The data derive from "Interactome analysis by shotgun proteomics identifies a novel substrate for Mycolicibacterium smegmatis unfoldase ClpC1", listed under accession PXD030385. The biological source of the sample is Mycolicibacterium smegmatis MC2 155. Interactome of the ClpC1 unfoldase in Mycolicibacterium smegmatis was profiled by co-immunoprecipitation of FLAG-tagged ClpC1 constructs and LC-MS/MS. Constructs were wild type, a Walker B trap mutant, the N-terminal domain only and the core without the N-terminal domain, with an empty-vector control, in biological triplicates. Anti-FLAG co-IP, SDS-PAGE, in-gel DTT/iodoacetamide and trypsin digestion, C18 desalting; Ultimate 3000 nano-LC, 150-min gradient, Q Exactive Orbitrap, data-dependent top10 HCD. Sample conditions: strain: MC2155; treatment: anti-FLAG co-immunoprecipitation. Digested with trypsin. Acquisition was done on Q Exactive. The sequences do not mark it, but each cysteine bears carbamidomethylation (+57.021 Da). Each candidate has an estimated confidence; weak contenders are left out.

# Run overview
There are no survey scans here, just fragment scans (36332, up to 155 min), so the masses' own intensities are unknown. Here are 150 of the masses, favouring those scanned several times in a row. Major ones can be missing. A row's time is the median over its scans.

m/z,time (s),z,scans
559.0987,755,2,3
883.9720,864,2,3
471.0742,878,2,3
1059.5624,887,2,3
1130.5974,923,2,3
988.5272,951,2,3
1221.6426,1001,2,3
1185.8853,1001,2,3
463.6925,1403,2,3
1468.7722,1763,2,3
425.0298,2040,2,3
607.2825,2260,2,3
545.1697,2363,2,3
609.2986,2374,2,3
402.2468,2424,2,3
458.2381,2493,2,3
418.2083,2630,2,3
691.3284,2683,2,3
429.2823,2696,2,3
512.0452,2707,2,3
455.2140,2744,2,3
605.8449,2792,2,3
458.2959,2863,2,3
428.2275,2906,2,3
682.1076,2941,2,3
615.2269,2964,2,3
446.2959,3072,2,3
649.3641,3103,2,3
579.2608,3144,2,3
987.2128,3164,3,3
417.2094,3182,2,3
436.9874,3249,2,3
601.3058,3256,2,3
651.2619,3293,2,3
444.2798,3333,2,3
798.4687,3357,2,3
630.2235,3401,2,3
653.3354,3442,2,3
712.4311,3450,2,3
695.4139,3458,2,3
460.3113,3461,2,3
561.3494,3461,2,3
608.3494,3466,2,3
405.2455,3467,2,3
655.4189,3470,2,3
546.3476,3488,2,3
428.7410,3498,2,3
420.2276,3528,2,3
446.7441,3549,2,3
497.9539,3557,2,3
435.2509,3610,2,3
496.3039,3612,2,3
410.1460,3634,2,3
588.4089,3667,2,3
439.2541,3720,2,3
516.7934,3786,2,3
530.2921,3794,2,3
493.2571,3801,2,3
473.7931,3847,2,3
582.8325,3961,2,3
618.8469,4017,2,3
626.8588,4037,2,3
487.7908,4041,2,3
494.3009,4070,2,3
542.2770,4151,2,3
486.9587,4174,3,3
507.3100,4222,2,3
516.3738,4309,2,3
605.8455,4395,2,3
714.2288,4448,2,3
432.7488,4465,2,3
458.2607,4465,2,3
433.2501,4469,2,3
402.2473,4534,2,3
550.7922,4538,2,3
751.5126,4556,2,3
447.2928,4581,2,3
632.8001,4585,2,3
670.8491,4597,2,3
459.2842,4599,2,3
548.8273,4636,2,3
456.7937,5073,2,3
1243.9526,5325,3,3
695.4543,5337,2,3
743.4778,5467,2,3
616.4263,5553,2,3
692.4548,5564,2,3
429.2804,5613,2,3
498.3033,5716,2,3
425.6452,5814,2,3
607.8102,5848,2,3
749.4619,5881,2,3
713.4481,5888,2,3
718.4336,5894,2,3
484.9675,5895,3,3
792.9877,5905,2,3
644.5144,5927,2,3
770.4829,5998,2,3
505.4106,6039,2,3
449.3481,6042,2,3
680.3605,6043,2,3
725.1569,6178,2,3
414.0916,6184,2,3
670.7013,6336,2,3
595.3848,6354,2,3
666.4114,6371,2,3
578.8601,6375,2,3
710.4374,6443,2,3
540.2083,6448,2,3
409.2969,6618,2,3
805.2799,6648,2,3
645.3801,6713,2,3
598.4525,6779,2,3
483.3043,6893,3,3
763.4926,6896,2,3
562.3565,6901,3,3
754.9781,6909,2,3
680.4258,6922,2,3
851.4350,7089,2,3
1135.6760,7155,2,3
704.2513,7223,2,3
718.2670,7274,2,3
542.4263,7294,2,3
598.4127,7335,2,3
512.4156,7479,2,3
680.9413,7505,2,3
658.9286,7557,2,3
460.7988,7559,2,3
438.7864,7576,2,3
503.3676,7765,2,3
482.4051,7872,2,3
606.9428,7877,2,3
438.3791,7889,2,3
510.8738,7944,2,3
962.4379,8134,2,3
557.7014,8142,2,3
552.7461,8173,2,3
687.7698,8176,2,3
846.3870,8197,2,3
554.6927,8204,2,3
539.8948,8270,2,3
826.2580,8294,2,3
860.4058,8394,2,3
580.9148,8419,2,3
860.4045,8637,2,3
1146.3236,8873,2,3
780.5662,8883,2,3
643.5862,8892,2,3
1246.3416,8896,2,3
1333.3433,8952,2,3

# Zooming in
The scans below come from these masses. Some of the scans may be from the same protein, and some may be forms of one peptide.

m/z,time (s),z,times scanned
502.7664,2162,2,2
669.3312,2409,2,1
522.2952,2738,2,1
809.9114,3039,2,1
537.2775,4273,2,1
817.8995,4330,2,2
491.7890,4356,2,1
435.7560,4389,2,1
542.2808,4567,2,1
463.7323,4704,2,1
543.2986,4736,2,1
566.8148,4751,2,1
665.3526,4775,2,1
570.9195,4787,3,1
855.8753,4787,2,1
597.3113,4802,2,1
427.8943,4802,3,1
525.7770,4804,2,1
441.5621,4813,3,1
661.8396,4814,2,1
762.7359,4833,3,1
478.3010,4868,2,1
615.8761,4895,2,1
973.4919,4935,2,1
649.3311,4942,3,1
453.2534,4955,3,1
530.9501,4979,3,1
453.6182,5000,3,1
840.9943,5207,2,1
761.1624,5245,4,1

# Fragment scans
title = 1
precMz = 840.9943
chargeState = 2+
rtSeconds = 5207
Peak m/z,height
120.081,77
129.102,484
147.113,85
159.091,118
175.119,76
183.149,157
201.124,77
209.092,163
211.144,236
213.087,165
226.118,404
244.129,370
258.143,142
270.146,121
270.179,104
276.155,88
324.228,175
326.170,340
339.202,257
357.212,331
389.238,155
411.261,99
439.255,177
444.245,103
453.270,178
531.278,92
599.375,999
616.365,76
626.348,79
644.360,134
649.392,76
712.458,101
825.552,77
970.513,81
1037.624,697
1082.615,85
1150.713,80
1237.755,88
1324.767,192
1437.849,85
Possible identities:
1. DKISSLPDLLPLLEK - 99%
Peak identities: 129.102 [y1-18] | 147.113 [y1] | 183.149 [int. LP-28] | 201.124 [int. IS] | 211.144 [int. LP] | 213.087 [int. PD] | 226.118 [b2-18] | 244.129 [b2] | 258.143 [y2-18] | 276.155 [y2] | 324.228 [int. LLP] | 326.170 [int. LPD] | 339.202 [b3-18] | 357.212 [b3] | 389.238 [y3] | 439.255 [int. LPDL] | 444.245 [b4] | 453.270 [int. PLLE] | 531.278 [b5] | 599.375 [y5] | 616.365 [a6] | 626.348 [b6-18] | 644.360 [b6] | 649.392 [int. PDLLPL] | 712.458 [y6] | 825.552 [y7] | 1037.624 [y9] | 1082.615 [b10] | 1150.713 [y10] | 1324.767 [y12] | 1437.849 [y13]

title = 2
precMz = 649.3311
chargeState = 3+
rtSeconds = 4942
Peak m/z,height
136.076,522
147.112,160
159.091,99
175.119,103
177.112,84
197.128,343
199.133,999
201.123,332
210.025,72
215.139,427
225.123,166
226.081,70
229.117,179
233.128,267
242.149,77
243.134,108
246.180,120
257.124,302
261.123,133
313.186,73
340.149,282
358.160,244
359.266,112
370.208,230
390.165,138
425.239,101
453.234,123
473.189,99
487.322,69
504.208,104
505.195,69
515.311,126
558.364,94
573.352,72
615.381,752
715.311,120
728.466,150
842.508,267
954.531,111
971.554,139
Possible identities:
1. EIDLEDPYENLGAQLVK - 99%
Peak identities: 136.076 [imm. Y] | 147.112 [y1] | 201.123 [int. ID-28] | 215.139 [a2] | 225.123 [b2-18] | 229.117 [int. ID] | 233.128 [int. PY-28] | 242.149 [int. QL] | 243.134 [b2] | 246.180 [y2] | 257.124 [int. GAQ] | 261.123 [int. PY] | 313.186 [int. AQL] | 340.149 [b3-18] | 358.160 [b3] | 359.266 [y3] | 370.208 [int. LGAQ] | 390.165 [int. PYE] | 453.234 [b4-18] | 473.189 [int. DLED] | 487.322 [y4] | 504.208 [int. PYEN] | 505.195 [int. EDPY] | 558.364 [y5] | 615.381 [y6] | 715.311 [b6] | 728.466 [y7] | 842.508 [y8] | 954.531 [y9-17] | 971.554 [y9]

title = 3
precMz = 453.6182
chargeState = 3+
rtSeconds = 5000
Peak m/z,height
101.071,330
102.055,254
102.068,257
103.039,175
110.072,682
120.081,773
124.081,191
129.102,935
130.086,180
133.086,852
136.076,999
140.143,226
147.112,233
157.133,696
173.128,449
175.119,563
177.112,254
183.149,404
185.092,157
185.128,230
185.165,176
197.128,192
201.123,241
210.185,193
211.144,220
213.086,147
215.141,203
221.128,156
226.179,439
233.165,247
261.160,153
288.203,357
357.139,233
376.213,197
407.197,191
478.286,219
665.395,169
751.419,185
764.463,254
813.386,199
Possible identities:
1. AIVTPIVGAVYKK - 90%
Peak identities: 129.102 [y1-18] | 130.086 [y1-17] | 136.076 [imm. Y] | 147.112 [y1] | 157.133 [a2] | 185.128 [b2] | 665.395 [y6] | 764.463 [y7]

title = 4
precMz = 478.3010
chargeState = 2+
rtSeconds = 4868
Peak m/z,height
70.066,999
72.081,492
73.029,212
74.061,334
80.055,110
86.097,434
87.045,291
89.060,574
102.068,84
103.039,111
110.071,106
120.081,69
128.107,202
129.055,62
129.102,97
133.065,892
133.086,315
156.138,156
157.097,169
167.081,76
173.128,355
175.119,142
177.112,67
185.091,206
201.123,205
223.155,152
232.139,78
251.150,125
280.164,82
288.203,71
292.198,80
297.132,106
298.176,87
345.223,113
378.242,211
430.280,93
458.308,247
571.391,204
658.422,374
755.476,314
Possible identities:
1. VTPSILLGR - 99%
Peak identities: 70.066 [imm. P] | 72.081 [imm. V] | 74.061 [imm. T] | 86.097 [imm. L/I] | 157.097 [int. PS-28] | 167.081 [int. PS-18] | 173.128 [a2] | 175.119 [y1] | 185.091 [int. PS] | 201.123 [b2] | 232.139 [y2] | 280.164 [b3-18] | 298.176 [b3] | 345.223 [y3] | 378.242 [y7^2] | 458.308 [y4] | 571.391 [y5] | 658.422 [y6] | 755.476 [y7]

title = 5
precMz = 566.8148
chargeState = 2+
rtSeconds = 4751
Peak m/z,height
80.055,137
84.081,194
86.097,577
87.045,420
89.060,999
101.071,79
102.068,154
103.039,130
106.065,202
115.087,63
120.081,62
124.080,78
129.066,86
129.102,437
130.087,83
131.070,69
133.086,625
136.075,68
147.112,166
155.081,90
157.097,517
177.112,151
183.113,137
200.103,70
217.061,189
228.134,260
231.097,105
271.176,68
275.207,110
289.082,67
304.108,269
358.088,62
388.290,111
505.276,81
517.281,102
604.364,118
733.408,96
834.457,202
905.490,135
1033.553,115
Possible identities:
1. VGAATETDLKK - 99%
Peak identities: 84.081 [imm. K-17] | 86.097 [imm. L/I] | 129.102 [a2] | 130.087 [y1-17] | 147.112 [y1] | 157.097 [b2] | 200.103 [int. GAA] | 228.134 [b3] | 275.207 [y2] | 388.290 [y3] | 517.281 [y10^2] | 604.364 [y5] | 733.408 [y6] | 834.457 [y7] | 905.490 [y8] | 1033.553 [y10]

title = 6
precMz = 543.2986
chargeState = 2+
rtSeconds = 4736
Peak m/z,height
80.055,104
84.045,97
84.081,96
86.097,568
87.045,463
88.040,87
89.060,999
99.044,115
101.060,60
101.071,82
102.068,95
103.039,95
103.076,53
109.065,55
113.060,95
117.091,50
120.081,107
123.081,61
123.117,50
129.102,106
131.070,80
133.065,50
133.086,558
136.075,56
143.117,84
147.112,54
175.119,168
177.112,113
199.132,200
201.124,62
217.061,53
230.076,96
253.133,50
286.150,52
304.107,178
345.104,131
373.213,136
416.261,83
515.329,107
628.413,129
Possible identities:
1. DNDLLVLQR - 99%
Peak identities: 84.045 [imm. Q-17] | 86.097 [imm. L/I] | 88.040 [a1] | 101.071 [imm. Q] | 175.119 [y1] | 230.076 [b2] | 286.150 [y2-17] | 345.104 [b3] | 416.261 [y3] | 515.329 [y4] | 628.413 [y5]

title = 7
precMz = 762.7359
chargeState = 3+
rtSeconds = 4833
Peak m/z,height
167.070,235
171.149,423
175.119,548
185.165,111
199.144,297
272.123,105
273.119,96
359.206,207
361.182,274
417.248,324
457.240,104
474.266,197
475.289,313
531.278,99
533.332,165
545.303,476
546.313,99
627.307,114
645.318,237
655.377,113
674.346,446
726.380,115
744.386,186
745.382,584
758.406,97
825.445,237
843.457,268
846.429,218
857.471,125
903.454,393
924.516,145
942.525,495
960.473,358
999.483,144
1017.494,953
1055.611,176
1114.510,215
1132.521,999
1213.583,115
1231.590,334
Possible identities:
1. VVVNKDSTVIVDGGGTAEAIADR - 99%
Peak identities: 171.149 [a2] | 175.119 [y1] | 199.144 [b2] | 272.123 [int. VDG] | 273.119 [y2-17] | 361.182 [y3] | 457.240 [y4-17] | 474.266 [y4] | 545.303 [y5] | 655.377 [b6] | 674.346 [y6] | 745.382 [y7] | 825.445 [b8-18] | 843.457 [b8] | 846.429 [y8] | 903.454 [y9] | 924.516 [b9-18] | 942.525 [b9] | 960.473 [y10] | 999.483 [y11-18] | 1017.494 [y11] | 1055.611 [b10] | 1114.510 [y12-18] | 1132.521 [y12] | 1213.583 [y13-18] | 1231.590 [y13]

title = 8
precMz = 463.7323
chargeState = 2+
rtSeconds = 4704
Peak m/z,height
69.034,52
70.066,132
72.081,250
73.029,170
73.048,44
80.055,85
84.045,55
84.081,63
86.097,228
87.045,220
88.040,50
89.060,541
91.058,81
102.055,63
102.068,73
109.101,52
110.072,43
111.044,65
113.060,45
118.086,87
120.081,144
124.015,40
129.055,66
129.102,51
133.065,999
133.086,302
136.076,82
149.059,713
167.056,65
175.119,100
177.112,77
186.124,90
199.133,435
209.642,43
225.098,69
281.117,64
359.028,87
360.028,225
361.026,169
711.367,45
Possible identities:
1. SHLGDIGEV - 90%
Peak identities: 72.081 [imm. V] | 84.045 [imm. E-18] | 86.097 [imm. L/I] | 88.040 [imm. D] | 102.055 [imm. E] | 110.072 [imm. H] | 118.086 [y1] | 225.098 [b2]

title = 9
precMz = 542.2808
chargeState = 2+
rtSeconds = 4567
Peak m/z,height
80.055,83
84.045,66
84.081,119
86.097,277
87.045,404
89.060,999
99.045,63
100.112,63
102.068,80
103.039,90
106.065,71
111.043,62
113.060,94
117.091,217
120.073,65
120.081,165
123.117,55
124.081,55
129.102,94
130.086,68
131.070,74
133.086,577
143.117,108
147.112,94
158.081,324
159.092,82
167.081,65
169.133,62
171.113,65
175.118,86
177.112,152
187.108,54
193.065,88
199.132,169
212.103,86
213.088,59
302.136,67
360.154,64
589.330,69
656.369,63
Possible identities:
1. PNSNPVAAWK - 60%
Peak identities: 84.081 [imm. K-17] | 129.102 [y1-18] | 130.086 [y1-17] | 147.112 [y1] | 159.092 [imm. W] | 212.103 [b2]

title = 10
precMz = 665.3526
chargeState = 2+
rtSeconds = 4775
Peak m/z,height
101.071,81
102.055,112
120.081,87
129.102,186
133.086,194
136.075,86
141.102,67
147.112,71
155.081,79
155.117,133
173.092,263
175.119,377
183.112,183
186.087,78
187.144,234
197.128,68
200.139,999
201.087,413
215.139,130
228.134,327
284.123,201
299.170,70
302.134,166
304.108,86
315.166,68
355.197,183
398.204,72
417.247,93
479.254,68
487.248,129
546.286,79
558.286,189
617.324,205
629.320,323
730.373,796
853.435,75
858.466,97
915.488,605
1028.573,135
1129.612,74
Possible identities:
1. AETLGQLAEIER - 99%
Peak identities: 101.071 [imm. Q] | 102.055 [imm. E] | 173.092 [a2] | 175.119 [y1] | 201.087 [b2] | 284.123 [b3-18] | 299.170 [int. LGQ] | 302.134 [b3] | 417.247 [y3] | 546.286 [y4] | 617.324 [y5] | 858.466 [y7] | 915.488 [y8] | 1028.573 [y9] | 1129.612 [y10]

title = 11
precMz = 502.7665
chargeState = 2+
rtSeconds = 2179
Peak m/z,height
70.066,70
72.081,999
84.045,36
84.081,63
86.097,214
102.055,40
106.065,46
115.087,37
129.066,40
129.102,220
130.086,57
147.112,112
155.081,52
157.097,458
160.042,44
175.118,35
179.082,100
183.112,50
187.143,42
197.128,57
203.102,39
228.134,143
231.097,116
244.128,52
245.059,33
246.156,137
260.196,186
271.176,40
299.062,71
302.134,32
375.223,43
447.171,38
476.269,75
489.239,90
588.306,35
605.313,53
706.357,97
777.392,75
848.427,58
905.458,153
Compared with scan 5, this peptide measures about 128.10 Da lighter. The peaks in common include that scan's b2, b3 and y1. Shifted by that mass: scan 5's y3 to 260.196 (y2 here), y5 to 476.269 (y4 here), y6 to 605.313 (y5 here), y7 to 706.357 (y6 here), y8 to 777.392 (y7 here).
Possible identities:
1. VGAATETDLK - 99%
Peak identities: 72.081 [imm. V] | 84.045 [imm. E-18] | 84.081 [imm. K-17] | 86.097 [imm. L/I] | 102.055 [imm. E] | 129.066 [int. GA] | 129.102 [a2] | 130.086 [y1-17] | 147.112 [y1] | 157.097 [b2] | 203.102 [int. TE-28] | 228.134 [b3] | 231.097 [int. TE] | 244.128 [int. AAT] | 260.196 [y2] | 302.134 [int. ATE] | 375.223 [y3] | 447.171 [int. TETD] | 476.269 [y4] | 605.313 [y5] | 706.357 [y6] | 777.392 [y7] | 848.427 [y8] | 905.458 [y9]

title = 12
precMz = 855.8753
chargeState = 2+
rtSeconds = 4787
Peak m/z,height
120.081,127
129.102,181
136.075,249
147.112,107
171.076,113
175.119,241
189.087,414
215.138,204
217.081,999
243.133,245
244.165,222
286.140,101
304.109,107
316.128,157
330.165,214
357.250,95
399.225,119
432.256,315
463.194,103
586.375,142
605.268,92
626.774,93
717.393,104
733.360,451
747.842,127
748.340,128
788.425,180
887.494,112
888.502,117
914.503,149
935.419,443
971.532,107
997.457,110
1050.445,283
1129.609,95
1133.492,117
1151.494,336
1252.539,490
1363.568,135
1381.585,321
Possible identities:
1. SEIETTDSDWDREK - 99%
Peak identities: 129.102 [y1-18] | 147.112 [y1] | 189.087 [a2] | 215.138 [int. EI-28] | 217.081 [b2] | 243.133 [int. EI] | 330.165 [b3] | 432.256 [y3] | 626.774 [y10^2] | 733.360 [y5] | 747.842 [y12^2] | 748.340 [y12^2+i] | 935.419 [y7] | 1050.445 [y8] | 1133.492 [y9-18] | 1151.494 [y9] | 1252.539 [y10] | 1363.568 [y11-18] | 1381.585 [y11]

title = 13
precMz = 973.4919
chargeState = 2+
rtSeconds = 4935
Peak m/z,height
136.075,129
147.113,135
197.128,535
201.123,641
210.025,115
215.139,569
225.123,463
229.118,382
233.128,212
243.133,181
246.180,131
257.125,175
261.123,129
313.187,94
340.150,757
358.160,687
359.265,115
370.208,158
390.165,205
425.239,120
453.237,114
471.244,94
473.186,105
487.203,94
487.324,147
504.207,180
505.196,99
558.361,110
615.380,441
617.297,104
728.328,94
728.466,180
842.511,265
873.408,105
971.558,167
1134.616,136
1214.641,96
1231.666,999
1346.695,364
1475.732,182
Same neutral mass as scan 2, in a different charge state and at about the same time. The peaks in common include that scan's y2, y3, y4, y5, y6, y7, y8 and y9.
Possible identities:
1. EIDLEDPYENLGAQLVK - 99%
Peak identities: 136.075 [imm. Y] | 147.113 [y1] | 201.123 [int. ID-28] | 215.139 [a2] | 225.123 [b2-18] | 229.118 [int. ID] | 233.128 [int. PY-28] | 243.133 [b2] | 246.180 [y2] | 257.125 [int. GAQ] | 261.123 [int. PY] | 313.187 [int. AQL] | 340.150 [b3-18] | 358.160 [b3] | 359.265 [y3] | 370.208 [int. LGAQ] | 390.165 [int. PYE] | 453.237 [b4-18] | 471.244 [b4] | 473.186 [int. DLED] | 487.324 [y4] | 504.207 [int. PYEN] | 505.196 [int. EDPY] | 558.361 [y5] | 615.380 [y6] | 728.466 [y7] | 842.511 [y8] | 971.558 [y9] | 1134.616 [y10] | 1214.641 [y11-17] | 1231.666 [y11] | 1346.695 [y12] | 1475.732 [y13]

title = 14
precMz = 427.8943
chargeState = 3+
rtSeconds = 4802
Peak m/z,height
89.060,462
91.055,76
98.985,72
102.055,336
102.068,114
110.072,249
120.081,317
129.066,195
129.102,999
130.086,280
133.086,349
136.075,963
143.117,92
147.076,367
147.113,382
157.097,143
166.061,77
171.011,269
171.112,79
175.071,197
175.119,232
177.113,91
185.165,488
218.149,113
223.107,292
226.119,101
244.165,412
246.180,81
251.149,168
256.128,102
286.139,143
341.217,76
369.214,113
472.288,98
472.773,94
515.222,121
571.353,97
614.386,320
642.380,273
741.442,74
Possible identities:
1. SSYSDKPGTIVK - 90%
Peak identities: 129.102 [y1-18] | 130.086 [y1-17] | 136.075 [imm. Y] | 147.076 [a2] | 147.113 [y1] | 175.071 [b2] | 246.180 [y2] | 256.128 [int. PGT] | 369.214 [int. PGTI] | 472.773 [y9^2] | 614.386 [y6]

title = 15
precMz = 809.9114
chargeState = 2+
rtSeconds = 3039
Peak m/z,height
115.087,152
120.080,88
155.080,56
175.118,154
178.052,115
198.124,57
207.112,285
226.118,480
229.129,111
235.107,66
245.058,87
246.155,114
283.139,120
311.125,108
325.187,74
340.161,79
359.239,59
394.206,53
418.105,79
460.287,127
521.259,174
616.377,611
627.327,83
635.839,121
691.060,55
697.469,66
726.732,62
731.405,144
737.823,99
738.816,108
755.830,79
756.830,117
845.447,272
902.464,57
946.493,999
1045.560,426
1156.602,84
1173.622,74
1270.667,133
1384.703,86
Possible identities:
1. SFGGPQVTNDGVTIAR - 99%
Peak identities: 120.080 [imm. F] | 155.080 [int. GP] | 175.118 [y1] | 198.124 [int. PQ-28] | 207.112 [a2] | 226.118 [int. PQ] | 229.129 [y2-17] | 235.107 [b2] | 246.155 [y2] | 283.139 [int. GPQ] | 325.187 [int. PQV] | 340.161 [int. GGPQ] | 359.239 [y3] | 460.287 [y4] | 616.377 [y6] | 627.327 [y12-17^2] | 635.839 [y12^2] | 731.405 [y7] | 845.447 [y8] | 946.493 [y9] | 1045.560 [y10] | 1156.602 [y11-17] | 1173.622 [y11] | 1270.667 [y12] | 1384.703 [y14]

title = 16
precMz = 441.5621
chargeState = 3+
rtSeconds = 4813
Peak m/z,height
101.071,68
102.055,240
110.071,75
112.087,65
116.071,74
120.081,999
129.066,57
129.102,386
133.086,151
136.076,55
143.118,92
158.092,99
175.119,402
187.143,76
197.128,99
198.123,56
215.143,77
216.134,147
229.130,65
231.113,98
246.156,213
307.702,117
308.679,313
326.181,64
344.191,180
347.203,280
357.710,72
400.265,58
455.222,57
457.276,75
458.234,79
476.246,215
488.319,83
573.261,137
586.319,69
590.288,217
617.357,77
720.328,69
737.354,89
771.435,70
Possible identities:
1. SKQIEFNETAR - 98%
Peak identities: 101.071 [imm. Q] | 102.055 [imm. E] | 112.087 [imm. R-17] | 120.081 [imm. F] | 158.092 [y1-17] | 175.119 [y1] | 198.123 [b2-18] | 216.134 [b2] | 229.130 [y2-17] | 246.156 [y2] | 326.181 [b3-18] | 344.191 [b3] | 347.203 [y3] | 457.276 [b4] | 458.234 [y4-18] | 476.246 [y4] | 573.261 [y5-17] | 586.319 [b5] | 590.288 [y5] | 720.328 [y6-17] | 737.354 [y6]

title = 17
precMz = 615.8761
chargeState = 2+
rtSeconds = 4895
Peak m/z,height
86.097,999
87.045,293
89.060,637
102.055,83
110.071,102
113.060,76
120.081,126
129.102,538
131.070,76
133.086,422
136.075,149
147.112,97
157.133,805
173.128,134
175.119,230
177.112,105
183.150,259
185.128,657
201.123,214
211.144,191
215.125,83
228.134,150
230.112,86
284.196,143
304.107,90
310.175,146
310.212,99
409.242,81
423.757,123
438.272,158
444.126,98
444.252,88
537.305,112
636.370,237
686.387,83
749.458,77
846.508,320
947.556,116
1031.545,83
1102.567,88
Compared with scan 3, the neutral mass is about 128.10 Da lighter. Recurring here: scan 3's b2 and y1. Shifted by that mass: scan 3's y6 to 537.305 (y5 here), y7 to 636.370 (y6 here).
Possible identities:
1. AIVTPIVGAVYK - 99%
Peak identities: 86.097 [imm. L/I] | 129.102 [y1-18] | 136.075 [imm. Y] | 147.112 [y1] | 157.133 [a2] | 173.128 [int. VT-28] | 183.150 [int. PI-28] | 185.128 [b2] | 201.123 [int. VT] | 211.144 [int. PI] | 228.134 [int. VGA] | 284.196 [b3] | 310.175 [y2] | 310.212 [int. PIV] | 409.242 [y3] | 423.757 [y8^2] | 438.272 [int. PIVGA] | 537.305 [y5] | 636.370 [y6] | 749.458 [y7] | 846.508 [y8] | 947.556 [y9]

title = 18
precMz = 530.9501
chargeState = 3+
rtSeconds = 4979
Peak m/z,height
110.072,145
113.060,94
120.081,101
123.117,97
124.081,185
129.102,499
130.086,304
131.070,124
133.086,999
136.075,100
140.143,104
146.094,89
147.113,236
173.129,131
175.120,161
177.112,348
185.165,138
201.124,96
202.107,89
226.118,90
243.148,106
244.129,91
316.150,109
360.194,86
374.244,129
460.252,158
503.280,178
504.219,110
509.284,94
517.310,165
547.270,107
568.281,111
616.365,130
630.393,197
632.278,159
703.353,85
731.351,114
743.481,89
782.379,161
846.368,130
Possible identities:
1. RAM[Oxidation]EAGVDKLADAVK picked at isotope +1 - 99%
Peak identities: 129.102 [y1-18] | 130.086 [y1-17] | 147.113 [y1] | 503.280 [y5] | 504.219 [b4] | 509.284 [precursor-64^3] | 568.281 [b6-64] | 616.365 [y6] | 632.278 [b6] | 703.353 [a7] | 731.351 [b7] | 782.379 [b8-64] | 846.368 [b8]

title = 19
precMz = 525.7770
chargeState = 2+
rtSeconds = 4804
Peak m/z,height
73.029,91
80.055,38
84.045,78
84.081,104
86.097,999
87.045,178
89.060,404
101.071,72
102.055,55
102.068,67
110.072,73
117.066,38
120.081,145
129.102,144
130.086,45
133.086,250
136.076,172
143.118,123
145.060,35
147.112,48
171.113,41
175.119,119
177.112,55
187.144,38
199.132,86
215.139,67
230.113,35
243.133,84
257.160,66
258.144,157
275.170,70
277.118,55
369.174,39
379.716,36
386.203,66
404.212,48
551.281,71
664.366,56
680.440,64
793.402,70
Possible identities:
1. SGIELFEQK - 99%
Peak identities: 84.045 [imm. E-18] | 84.081 [imm. K-17] | 86.097 [imm. L/I] | 101.071 [imm. Q] | 102.055 [imm. E] | 117.066 [a2] | 120.081 [imm. F] | 129.102 [y1-18] | 130.086 [y1-17] | 143.118 [int. GI-28] | 145.060 [b2] | 147.112 [y1] | 171.113 [int. GI] | 215.139 [int. IE-28] | 243.133 [int. IE] | 257.160 [y2-18] | 258.144 [b3] | 275.170 [y2] | 277.118 [int. FE] | 369.174 [b4-18] | 386.203 [y3-18] | 404.212 [y3] | 551.281 [y4] | 664.366 [y5] | 793.402 [y6]

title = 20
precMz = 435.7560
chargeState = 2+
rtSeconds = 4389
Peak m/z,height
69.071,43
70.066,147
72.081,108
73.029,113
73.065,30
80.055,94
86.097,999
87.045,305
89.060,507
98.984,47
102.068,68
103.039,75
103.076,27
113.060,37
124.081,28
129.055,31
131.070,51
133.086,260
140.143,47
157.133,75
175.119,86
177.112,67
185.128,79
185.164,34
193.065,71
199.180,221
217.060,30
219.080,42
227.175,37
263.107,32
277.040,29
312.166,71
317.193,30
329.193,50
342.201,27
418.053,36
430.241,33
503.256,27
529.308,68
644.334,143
Possible identities:
1. IIDVTPGR - 99%
Peak identities: 70.066 [imm. P] | 72.081 [imm. V] | 86.097 [imm. L/I] | 175.119 [y1] | 199.180 [a2] | 227.175 [b2] | 312.166 [y3-17] | 329.193 [y3] | 342.201 [b3] | 430.241 [y4] | 529.308 [y5] | 644.334 [y6]

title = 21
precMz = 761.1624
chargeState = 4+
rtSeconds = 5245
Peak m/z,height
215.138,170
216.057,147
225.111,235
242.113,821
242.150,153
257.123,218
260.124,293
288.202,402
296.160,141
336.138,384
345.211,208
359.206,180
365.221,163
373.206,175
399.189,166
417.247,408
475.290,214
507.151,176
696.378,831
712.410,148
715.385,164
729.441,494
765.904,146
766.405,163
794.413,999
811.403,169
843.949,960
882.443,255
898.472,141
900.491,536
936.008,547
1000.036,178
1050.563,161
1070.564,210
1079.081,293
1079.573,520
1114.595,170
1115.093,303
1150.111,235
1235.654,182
Possible identities:
1. STAIAQGLAAGTQAIVGTTYHLADGRVELR picked at isotope +1 - 99%
Peak identities: 242.113 [b3-18] | 242.150 [int. GLA] | 257.123 [int. AQG] | 260.124 [b3] | 288.202 [y2] | 345.211 [a4] | 365.221 [y6^2] | 373.206 [b4] | 417.247 [y3] | 712.410 [y6-17] | 715.385 [y12^2] | 729.441 [y6] | 765.904 [y13^2] | 766.405 [y13^2+i] | 794.413 [y14^2] | 843.949 [y15^2] | 898.472 [y8-17] | 900.491 [y16^2] | 936.008 [y17^2] | 1000.036 [y18^2] | 1050.563 [y19^2] | 1070.564 [y20-17^2] | 1079.081 [y20^2] | 1079.573 [y20^2+i] | 1114.595 [y21^2] | 1115.093 [y21^2+i] | 1150.111 [y22^2]

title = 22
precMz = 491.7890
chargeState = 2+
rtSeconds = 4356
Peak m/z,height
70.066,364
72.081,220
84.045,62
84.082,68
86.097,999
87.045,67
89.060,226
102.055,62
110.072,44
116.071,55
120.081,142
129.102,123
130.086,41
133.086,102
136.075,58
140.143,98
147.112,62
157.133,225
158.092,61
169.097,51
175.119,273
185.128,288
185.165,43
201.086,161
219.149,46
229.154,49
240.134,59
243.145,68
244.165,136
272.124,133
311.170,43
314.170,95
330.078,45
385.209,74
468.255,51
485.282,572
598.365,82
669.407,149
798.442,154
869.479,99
Possible identities:
1. IAEALPAAAR - 99%
Peak identities: 70.066 [imm. P] | 84.045 [imm. E-18] | 86.097 [imm. L/I] | 102.055 [imm. E] | 157.133 [a2] | 158.092 [y1-17] | 169.097 [int. PA] | 175.119 [y1] | 185.128 [b2] | 201.086 [int. AE] | 240.134 [int. PAA] | 243.145 [y5^2] | 272.124 [int. AEA] | 311.170 [int. PAAA] | 314.170 [b3] | 385.209 [b4] | 468.255 [y5-17] | 485.282 [y5] | 598.365 [y6] | 669.407 [y7] | 798.442 [y8] | 869.479 [y9]

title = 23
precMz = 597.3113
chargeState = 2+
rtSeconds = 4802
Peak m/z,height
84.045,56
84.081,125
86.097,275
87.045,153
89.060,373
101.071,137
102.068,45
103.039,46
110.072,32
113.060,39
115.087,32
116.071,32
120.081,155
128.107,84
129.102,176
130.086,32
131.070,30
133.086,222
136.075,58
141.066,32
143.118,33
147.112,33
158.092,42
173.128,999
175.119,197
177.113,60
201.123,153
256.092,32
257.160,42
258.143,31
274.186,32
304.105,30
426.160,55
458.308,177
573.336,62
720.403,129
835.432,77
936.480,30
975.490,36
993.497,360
Possible identities:
1. TVGTDFDAIVR - 99%
Peak identities: 86.097 [imm. L/I] | 120.081 [imm. F] | 158.092 [y1-17] | 173.128 [a2] | 175.119 [y1] | 201.123 [b2] | 257.160 [y2-17] | 258.143 [b3] | 274.186 [y2] | 458.308 [y4] | 573.336 [y5] | 720.403 [y6] | 835.432 [y7] | 936.480 [y8] | 975.490 [y9-18] | 993.497 [y9]

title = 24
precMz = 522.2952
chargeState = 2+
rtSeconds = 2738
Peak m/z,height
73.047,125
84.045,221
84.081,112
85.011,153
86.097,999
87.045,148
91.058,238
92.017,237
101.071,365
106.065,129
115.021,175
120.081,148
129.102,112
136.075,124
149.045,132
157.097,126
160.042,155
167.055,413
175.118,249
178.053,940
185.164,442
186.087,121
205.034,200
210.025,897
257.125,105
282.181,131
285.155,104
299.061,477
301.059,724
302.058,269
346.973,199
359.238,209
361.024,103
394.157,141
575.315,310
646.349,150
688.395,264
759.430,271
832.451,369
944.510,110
Possible identities:
1. VGQALTDAIR - 99%
Peak identities: 84.045 [imm. Q-17] | 86.097 [imm. L/I] | 101.071 [imm. Q] | 129.102 [a2] | 157.097 [b2] | 175.118 [y1] | 257.125 [int. GQA] | 285.155 [b3] | 359.238 [y3] | 575.315 [y5] | 688.395 [y6] | 759.430 [y7] | 944.510 [y9]

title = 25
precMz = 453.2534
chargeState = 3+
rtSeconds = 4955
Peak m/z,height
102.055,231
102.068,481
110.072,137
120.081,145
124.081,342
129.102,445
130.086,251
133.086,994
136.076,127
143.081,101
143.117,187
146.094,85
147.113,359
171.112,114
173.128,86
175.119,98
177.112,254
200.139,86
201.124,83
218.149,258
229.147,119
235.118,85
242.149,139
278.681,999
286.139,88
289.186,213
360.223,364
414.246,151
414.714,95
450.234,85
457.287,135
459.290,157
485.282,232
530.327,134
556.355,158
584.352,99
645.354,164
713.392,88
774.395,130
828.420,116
Possible identities:
1. RKEAVEDAVAAAK - 99%
Peak identities: 102.055 [imm. E] | 129.102 [y1-18] | 130.086 [y1-17] | 147.113 [y1] | 200.139 [y2-18] | 201.124 [y2-17] | 218.149 [y2] | 242.149 [int. AVA] | 286.139 [int. DAV] | 289.186 [y3] | 360.223 [y4] | 414.246 [b3] | 414.714 [b7^2] | 450.234 [b8^2] | 457.287 [a4] | 459.290 [y5] | 485.282 [b4] | 530.327 [y6] | 556.355 [a5] | 584.352 [b5] | 645.354 [y7] | 713.392 [b6] | 774.395 [y8] | 828.420 [b7]

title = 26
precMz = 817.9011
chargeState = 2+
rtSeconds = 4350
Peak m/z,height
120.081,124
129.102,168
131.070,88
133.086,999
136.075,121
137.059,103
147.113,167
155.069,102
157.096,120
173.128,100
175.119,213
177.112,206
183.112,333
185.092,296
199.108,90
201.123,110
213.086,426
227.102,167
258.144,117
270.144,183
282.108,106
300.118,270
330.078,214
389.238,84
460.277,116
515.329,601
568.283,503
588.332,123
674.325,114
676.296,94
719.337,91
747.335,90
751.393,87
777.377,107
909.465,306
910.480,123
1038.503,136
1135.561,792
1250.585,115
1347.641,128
Possible identities:
1. VTSPDPEGTYQALEK - 99%
Peak identities: 129.102 [y1-18] | 136.075 [imm. Y] | 147.113 [y1] | 157.096 [int. SP-28] | 173.128 [a2] | 183.112 [b2-18] | 185.092 [int. SP] | 199.108 [int. PE-28] | 201.123 [b2] | 213.086 [int. PD] | 227.102 [int. PE] | 258.144 [y2-18] | 270.144 [b3-18] | 282.108 [int. SPD-18] | 300.118 [int. SPD] | 389.238 [y3] | 460.277 [y4] | 568.283 [y10^2] | 588.332 [y5] | 674.325 [y12^2] | 676.296 [int. PEGTYQ] | 751.393 [y6] | 909.465 [y8] | 1038.503 [y9] | 1135.561 [y10] | 1250.585 [y11] | 1347.641 [y12]

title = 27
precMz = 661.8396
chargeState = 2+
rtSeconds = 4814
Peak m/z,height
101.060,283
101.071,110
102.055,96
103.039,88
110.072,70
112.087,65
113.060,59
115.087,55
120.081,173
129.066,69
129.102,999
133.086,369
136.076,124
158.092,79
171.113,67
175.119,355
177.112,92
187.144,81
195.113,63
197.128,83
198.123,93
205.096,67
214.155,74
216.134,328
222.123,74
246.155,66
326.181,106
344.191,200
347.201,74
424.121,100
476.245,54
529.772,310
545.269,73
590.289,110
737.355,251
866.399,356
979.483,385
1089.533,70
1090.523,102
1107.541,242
The same neutral mass as scan 16, at another charge and at about the same time. Shared peaks include that scan's b2, b3, y1, y2, y3, y4, y5 and y6.
Possible identities:
1. SKQIEFNETAR - 99%
Peak identities: 101.071 [imm. Q] | 102.055 [imm. E] | 112.087 [imm. R-17] | 120.081 [imm. F] | 158.092 [y1-17] | 175.119 [y1] | 198.123 [b2-18] | 216.134 [b2] | 246.155 [y2] | 326.181 [b3-18] | 344.191 [b3] | 347.201 [y3] | 476.245 [y4] | 545.269 [y9-18^2] | 590.289 [y5] | 737.355 [y6] | 866.399 [y7] | 979.483 [y8] | 1089.533 [y9-18] | 1090.523 [y9-17] | 1107.541 [y9]

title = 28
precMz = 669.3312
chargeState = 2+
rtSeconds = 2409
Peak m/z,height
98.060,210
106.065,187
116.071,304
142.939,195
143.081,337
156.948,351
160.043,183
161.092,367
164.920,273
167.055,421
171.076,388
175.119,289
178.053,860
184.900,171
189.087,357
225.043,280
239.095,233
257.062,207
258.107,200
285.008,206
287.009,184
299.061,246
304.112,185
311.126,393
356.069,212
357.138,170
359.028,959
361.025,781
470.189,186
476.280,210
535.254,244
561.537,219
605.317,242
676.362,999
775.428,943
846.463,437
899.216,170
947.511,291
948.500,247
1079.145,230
Possible identities:
1. STSDTAVAETVTR - 99%
Peak identities: 161.092 [a2] | 171.076 [b2-18] | 175.119 [y1] | 189.087 [b2] | 258.107 [b3-18] | 304.112 [int. TSD] | 476.280 [y4] | 605.317 [y5] | 676.362 [y6] | 775.428 [y7] | 846.463 [y8] | 947.511 [y9]

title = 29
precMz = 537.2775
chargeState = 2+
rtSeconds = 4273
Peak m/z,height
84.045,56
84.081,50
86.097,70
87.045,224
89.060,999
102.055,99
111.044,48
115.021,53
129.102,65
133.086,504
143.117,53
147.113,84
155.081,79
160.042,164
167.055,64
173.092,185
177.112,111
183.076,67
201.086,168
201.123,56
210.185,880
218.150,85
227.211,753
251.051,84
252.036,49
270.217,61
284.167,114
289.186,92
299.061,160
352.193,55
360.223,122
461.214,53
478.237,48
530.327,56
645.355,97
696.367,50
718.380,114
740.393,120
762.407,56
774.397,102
Compared with scan 25, the neutral mass is about 284.20 Da lighter. Shared peaks include scan 25's y1, y2, y3, y4, y6, y7 and y8. Shifted by that mass: that scan's b4 to 201.086 (b2 here).
Possible identities:
1. EAVEDAVAAAK - 99%
Peak identities: 84.045 [imm. E-18] | 84.081 [imm. K-17] | 102.055 [a1] | 129.102 [y1-18] | 147.113 [y1] | 173.092 [a2] | 183.076 [b2-18] | 201.086 [b2] | 201.123 [y2-17] | 218.150 [y2] | 289.186 [y3] | 360.223 [y4] | 530.327 [y6] | 645.355 [y7] | 774.397 [y8]

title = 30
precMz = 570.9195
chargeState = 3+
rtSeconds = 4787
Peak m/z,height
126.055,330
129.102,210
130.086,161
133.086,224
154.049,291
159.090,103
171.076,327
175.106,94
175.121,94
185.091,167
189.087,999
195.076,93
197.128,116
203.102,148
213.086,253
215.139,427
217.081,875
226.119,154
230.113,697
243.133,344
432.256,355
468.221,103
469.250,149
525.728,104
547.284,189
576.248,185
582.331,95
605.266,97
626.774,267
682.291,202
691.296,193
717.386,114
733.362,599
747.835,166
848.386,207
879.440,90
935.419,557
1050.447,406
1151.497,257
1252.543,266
The same neutral mass as scan 12, at another charge and at about the same time. Recurring here: that scan's y3, y5, y7, y8, y9, y10, y10^2 and y12^2.
Possible identities:
1. SEIETTDSDWDREK - 99%
Peak identities: 129.102 [y1-18] | 130.086 [y1-17] | 159.090 [imm. W] | 175.106 [int. TT-28] | 185.091 [int. TT-18] | 189.087 [a2] | 203.102 [int. TT] | 215.139 [int. EI-28] | 217.081 [b2] | 243.133 [int. EI] | 432.256 [y3] | 525.728 [y8^2] | 547.284 [y4] | 576.248 [y9^2] | 626.774 [y10^2] | 682.291 [y11-18^2] | 691.296 [y11^2] | 733.362 [y5] | 747.835 [y12^2] | 848.386 [y6] | 935.419 [y7] | 1050.447 [y8] | 1151.497 [y9] | 1252.543 [y10]

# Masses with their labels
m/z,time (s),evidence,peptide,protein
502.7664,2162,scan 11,VGAATETDLK,groEL1
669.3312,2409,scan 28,STSDTAVAETVTR,Peptidase M20 domain-containing protein 2 (A0QT17)
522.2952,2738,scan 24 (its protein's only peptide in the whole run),VGQALTDAIR,cut4 (rests on one peptide)
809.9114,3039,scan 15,SFGGPQVTNDGVTIAR,groEL1
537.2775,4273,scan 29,EAVEDAVAAAK,groEL1
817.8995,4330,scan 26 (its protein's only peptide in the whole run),VTSPDPEGTYQALEK,clpB (rests on one peptide)
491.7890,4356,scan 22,IAEALPAAAR,hemL
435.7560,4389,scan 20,IIDVTPGR,ask
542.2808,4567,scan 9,PNSNPVAAWK (uncertain),"cynT, if the peptide is right"
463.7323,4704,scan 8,SHLGDIGEV,cynT
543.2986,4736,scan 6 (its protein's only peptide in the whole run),DNDLLVLQR,espG1 (rests on one peptide)
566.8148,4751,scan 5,VGAATETDLKK,groEL1
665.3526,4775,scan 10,AETLGQLAEIER,Peptidase M20 domain-containing protein 2 (A0QT17)
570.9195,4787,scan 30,SEIETTDSDWDREK,groEL1
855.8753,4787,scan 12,SEIETTDSDWDREK,groEL1
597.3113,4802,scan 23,TVGTDFDAIVR,Luciferase-like protein (I7GFN4)
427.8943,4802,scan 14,SSYSDKPGTIVK,ask
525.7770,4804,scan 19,SGIELFEQK,Luciferase-like protein (I7GFN4)
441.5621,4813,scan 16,SKQIEFNETAR,groEL1
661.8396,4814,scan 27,SKQIEFNETAR,groEL1
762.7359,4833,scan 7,VVVNKDSTVIVDGGGTAEAIADR,groEL1
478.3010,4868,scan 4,VTPSILLGR,cynT
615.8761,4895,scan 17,AIVTPIVGAVYK,NADP-dependent 3-hydroxy acid dehydrogenase YdfG (I7GCS8)
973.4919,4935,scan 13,EIDLEDPYENLGAQLVK,groEL1
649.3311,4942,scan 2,EIDLEDPYENLGAQLVK,groEL1
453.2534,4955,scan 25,RKEAVEDAVAAAK,groEL1
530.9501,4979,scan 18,RAM[Oxidation]EAGVDKLADAVK picked at isotope +1,groEL1
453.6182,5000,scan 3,AIVTPIVGAVYKK,NADP-dependent 3-hydroxy acid dehydrogenase YdfG (I7GCS8)
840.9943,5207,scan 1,DKISSLPDLLPLLEK,groEL1
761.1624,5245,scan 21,STAIAQGLAAGTQAIVGTTYHLADGRVELR picked at isotope +1,cynT

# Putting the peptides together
- Scans 1, 2, 5, 7, 11, 12, 13, 15, 16, 18, 25, 27, 29 and 30: 11 peptides of Chaperonin GroEL 1 (groEL1, A0QSS4). These scans cover residues 2-27, 42-74, 223-237, 321-343, 349-362 and 379-402 of its 540 residues.
- Scans 3 and 17: 2 peptides of NADP-dependent 3-hydroxy acid dehydrogenase YdfG (MSMEI_4605, I7GCS8). These scans cover residues 252-264 of its 268 residues.
- Scans 4, 8 and 21: 3 peptides of Carbonic anhydrase (cynT, A0R566). These scans cover residues 134-142 and 168-206 of its 206 residues. Scan 9 may belong here too.
- Scans 10 and 28: 2 peptides of Peptidase M20 domain-containing protein 2 (MSMEG_1679, A0QT17). These scans cover residues 2-14 and 240-251 of its 385 residues.
- Scans 14 and 20: 2 peptides of Aspartokinase (ask, I7GFK4). These scans cover residues 113-120 and 231-242 of its 421 residues.
- Scans 19 and 23: 2 peptides of Luciferase-like protein (MSMEI_5564, I7GFN4). These scans cover residues 224-234 and 316-324 of its 330 residues.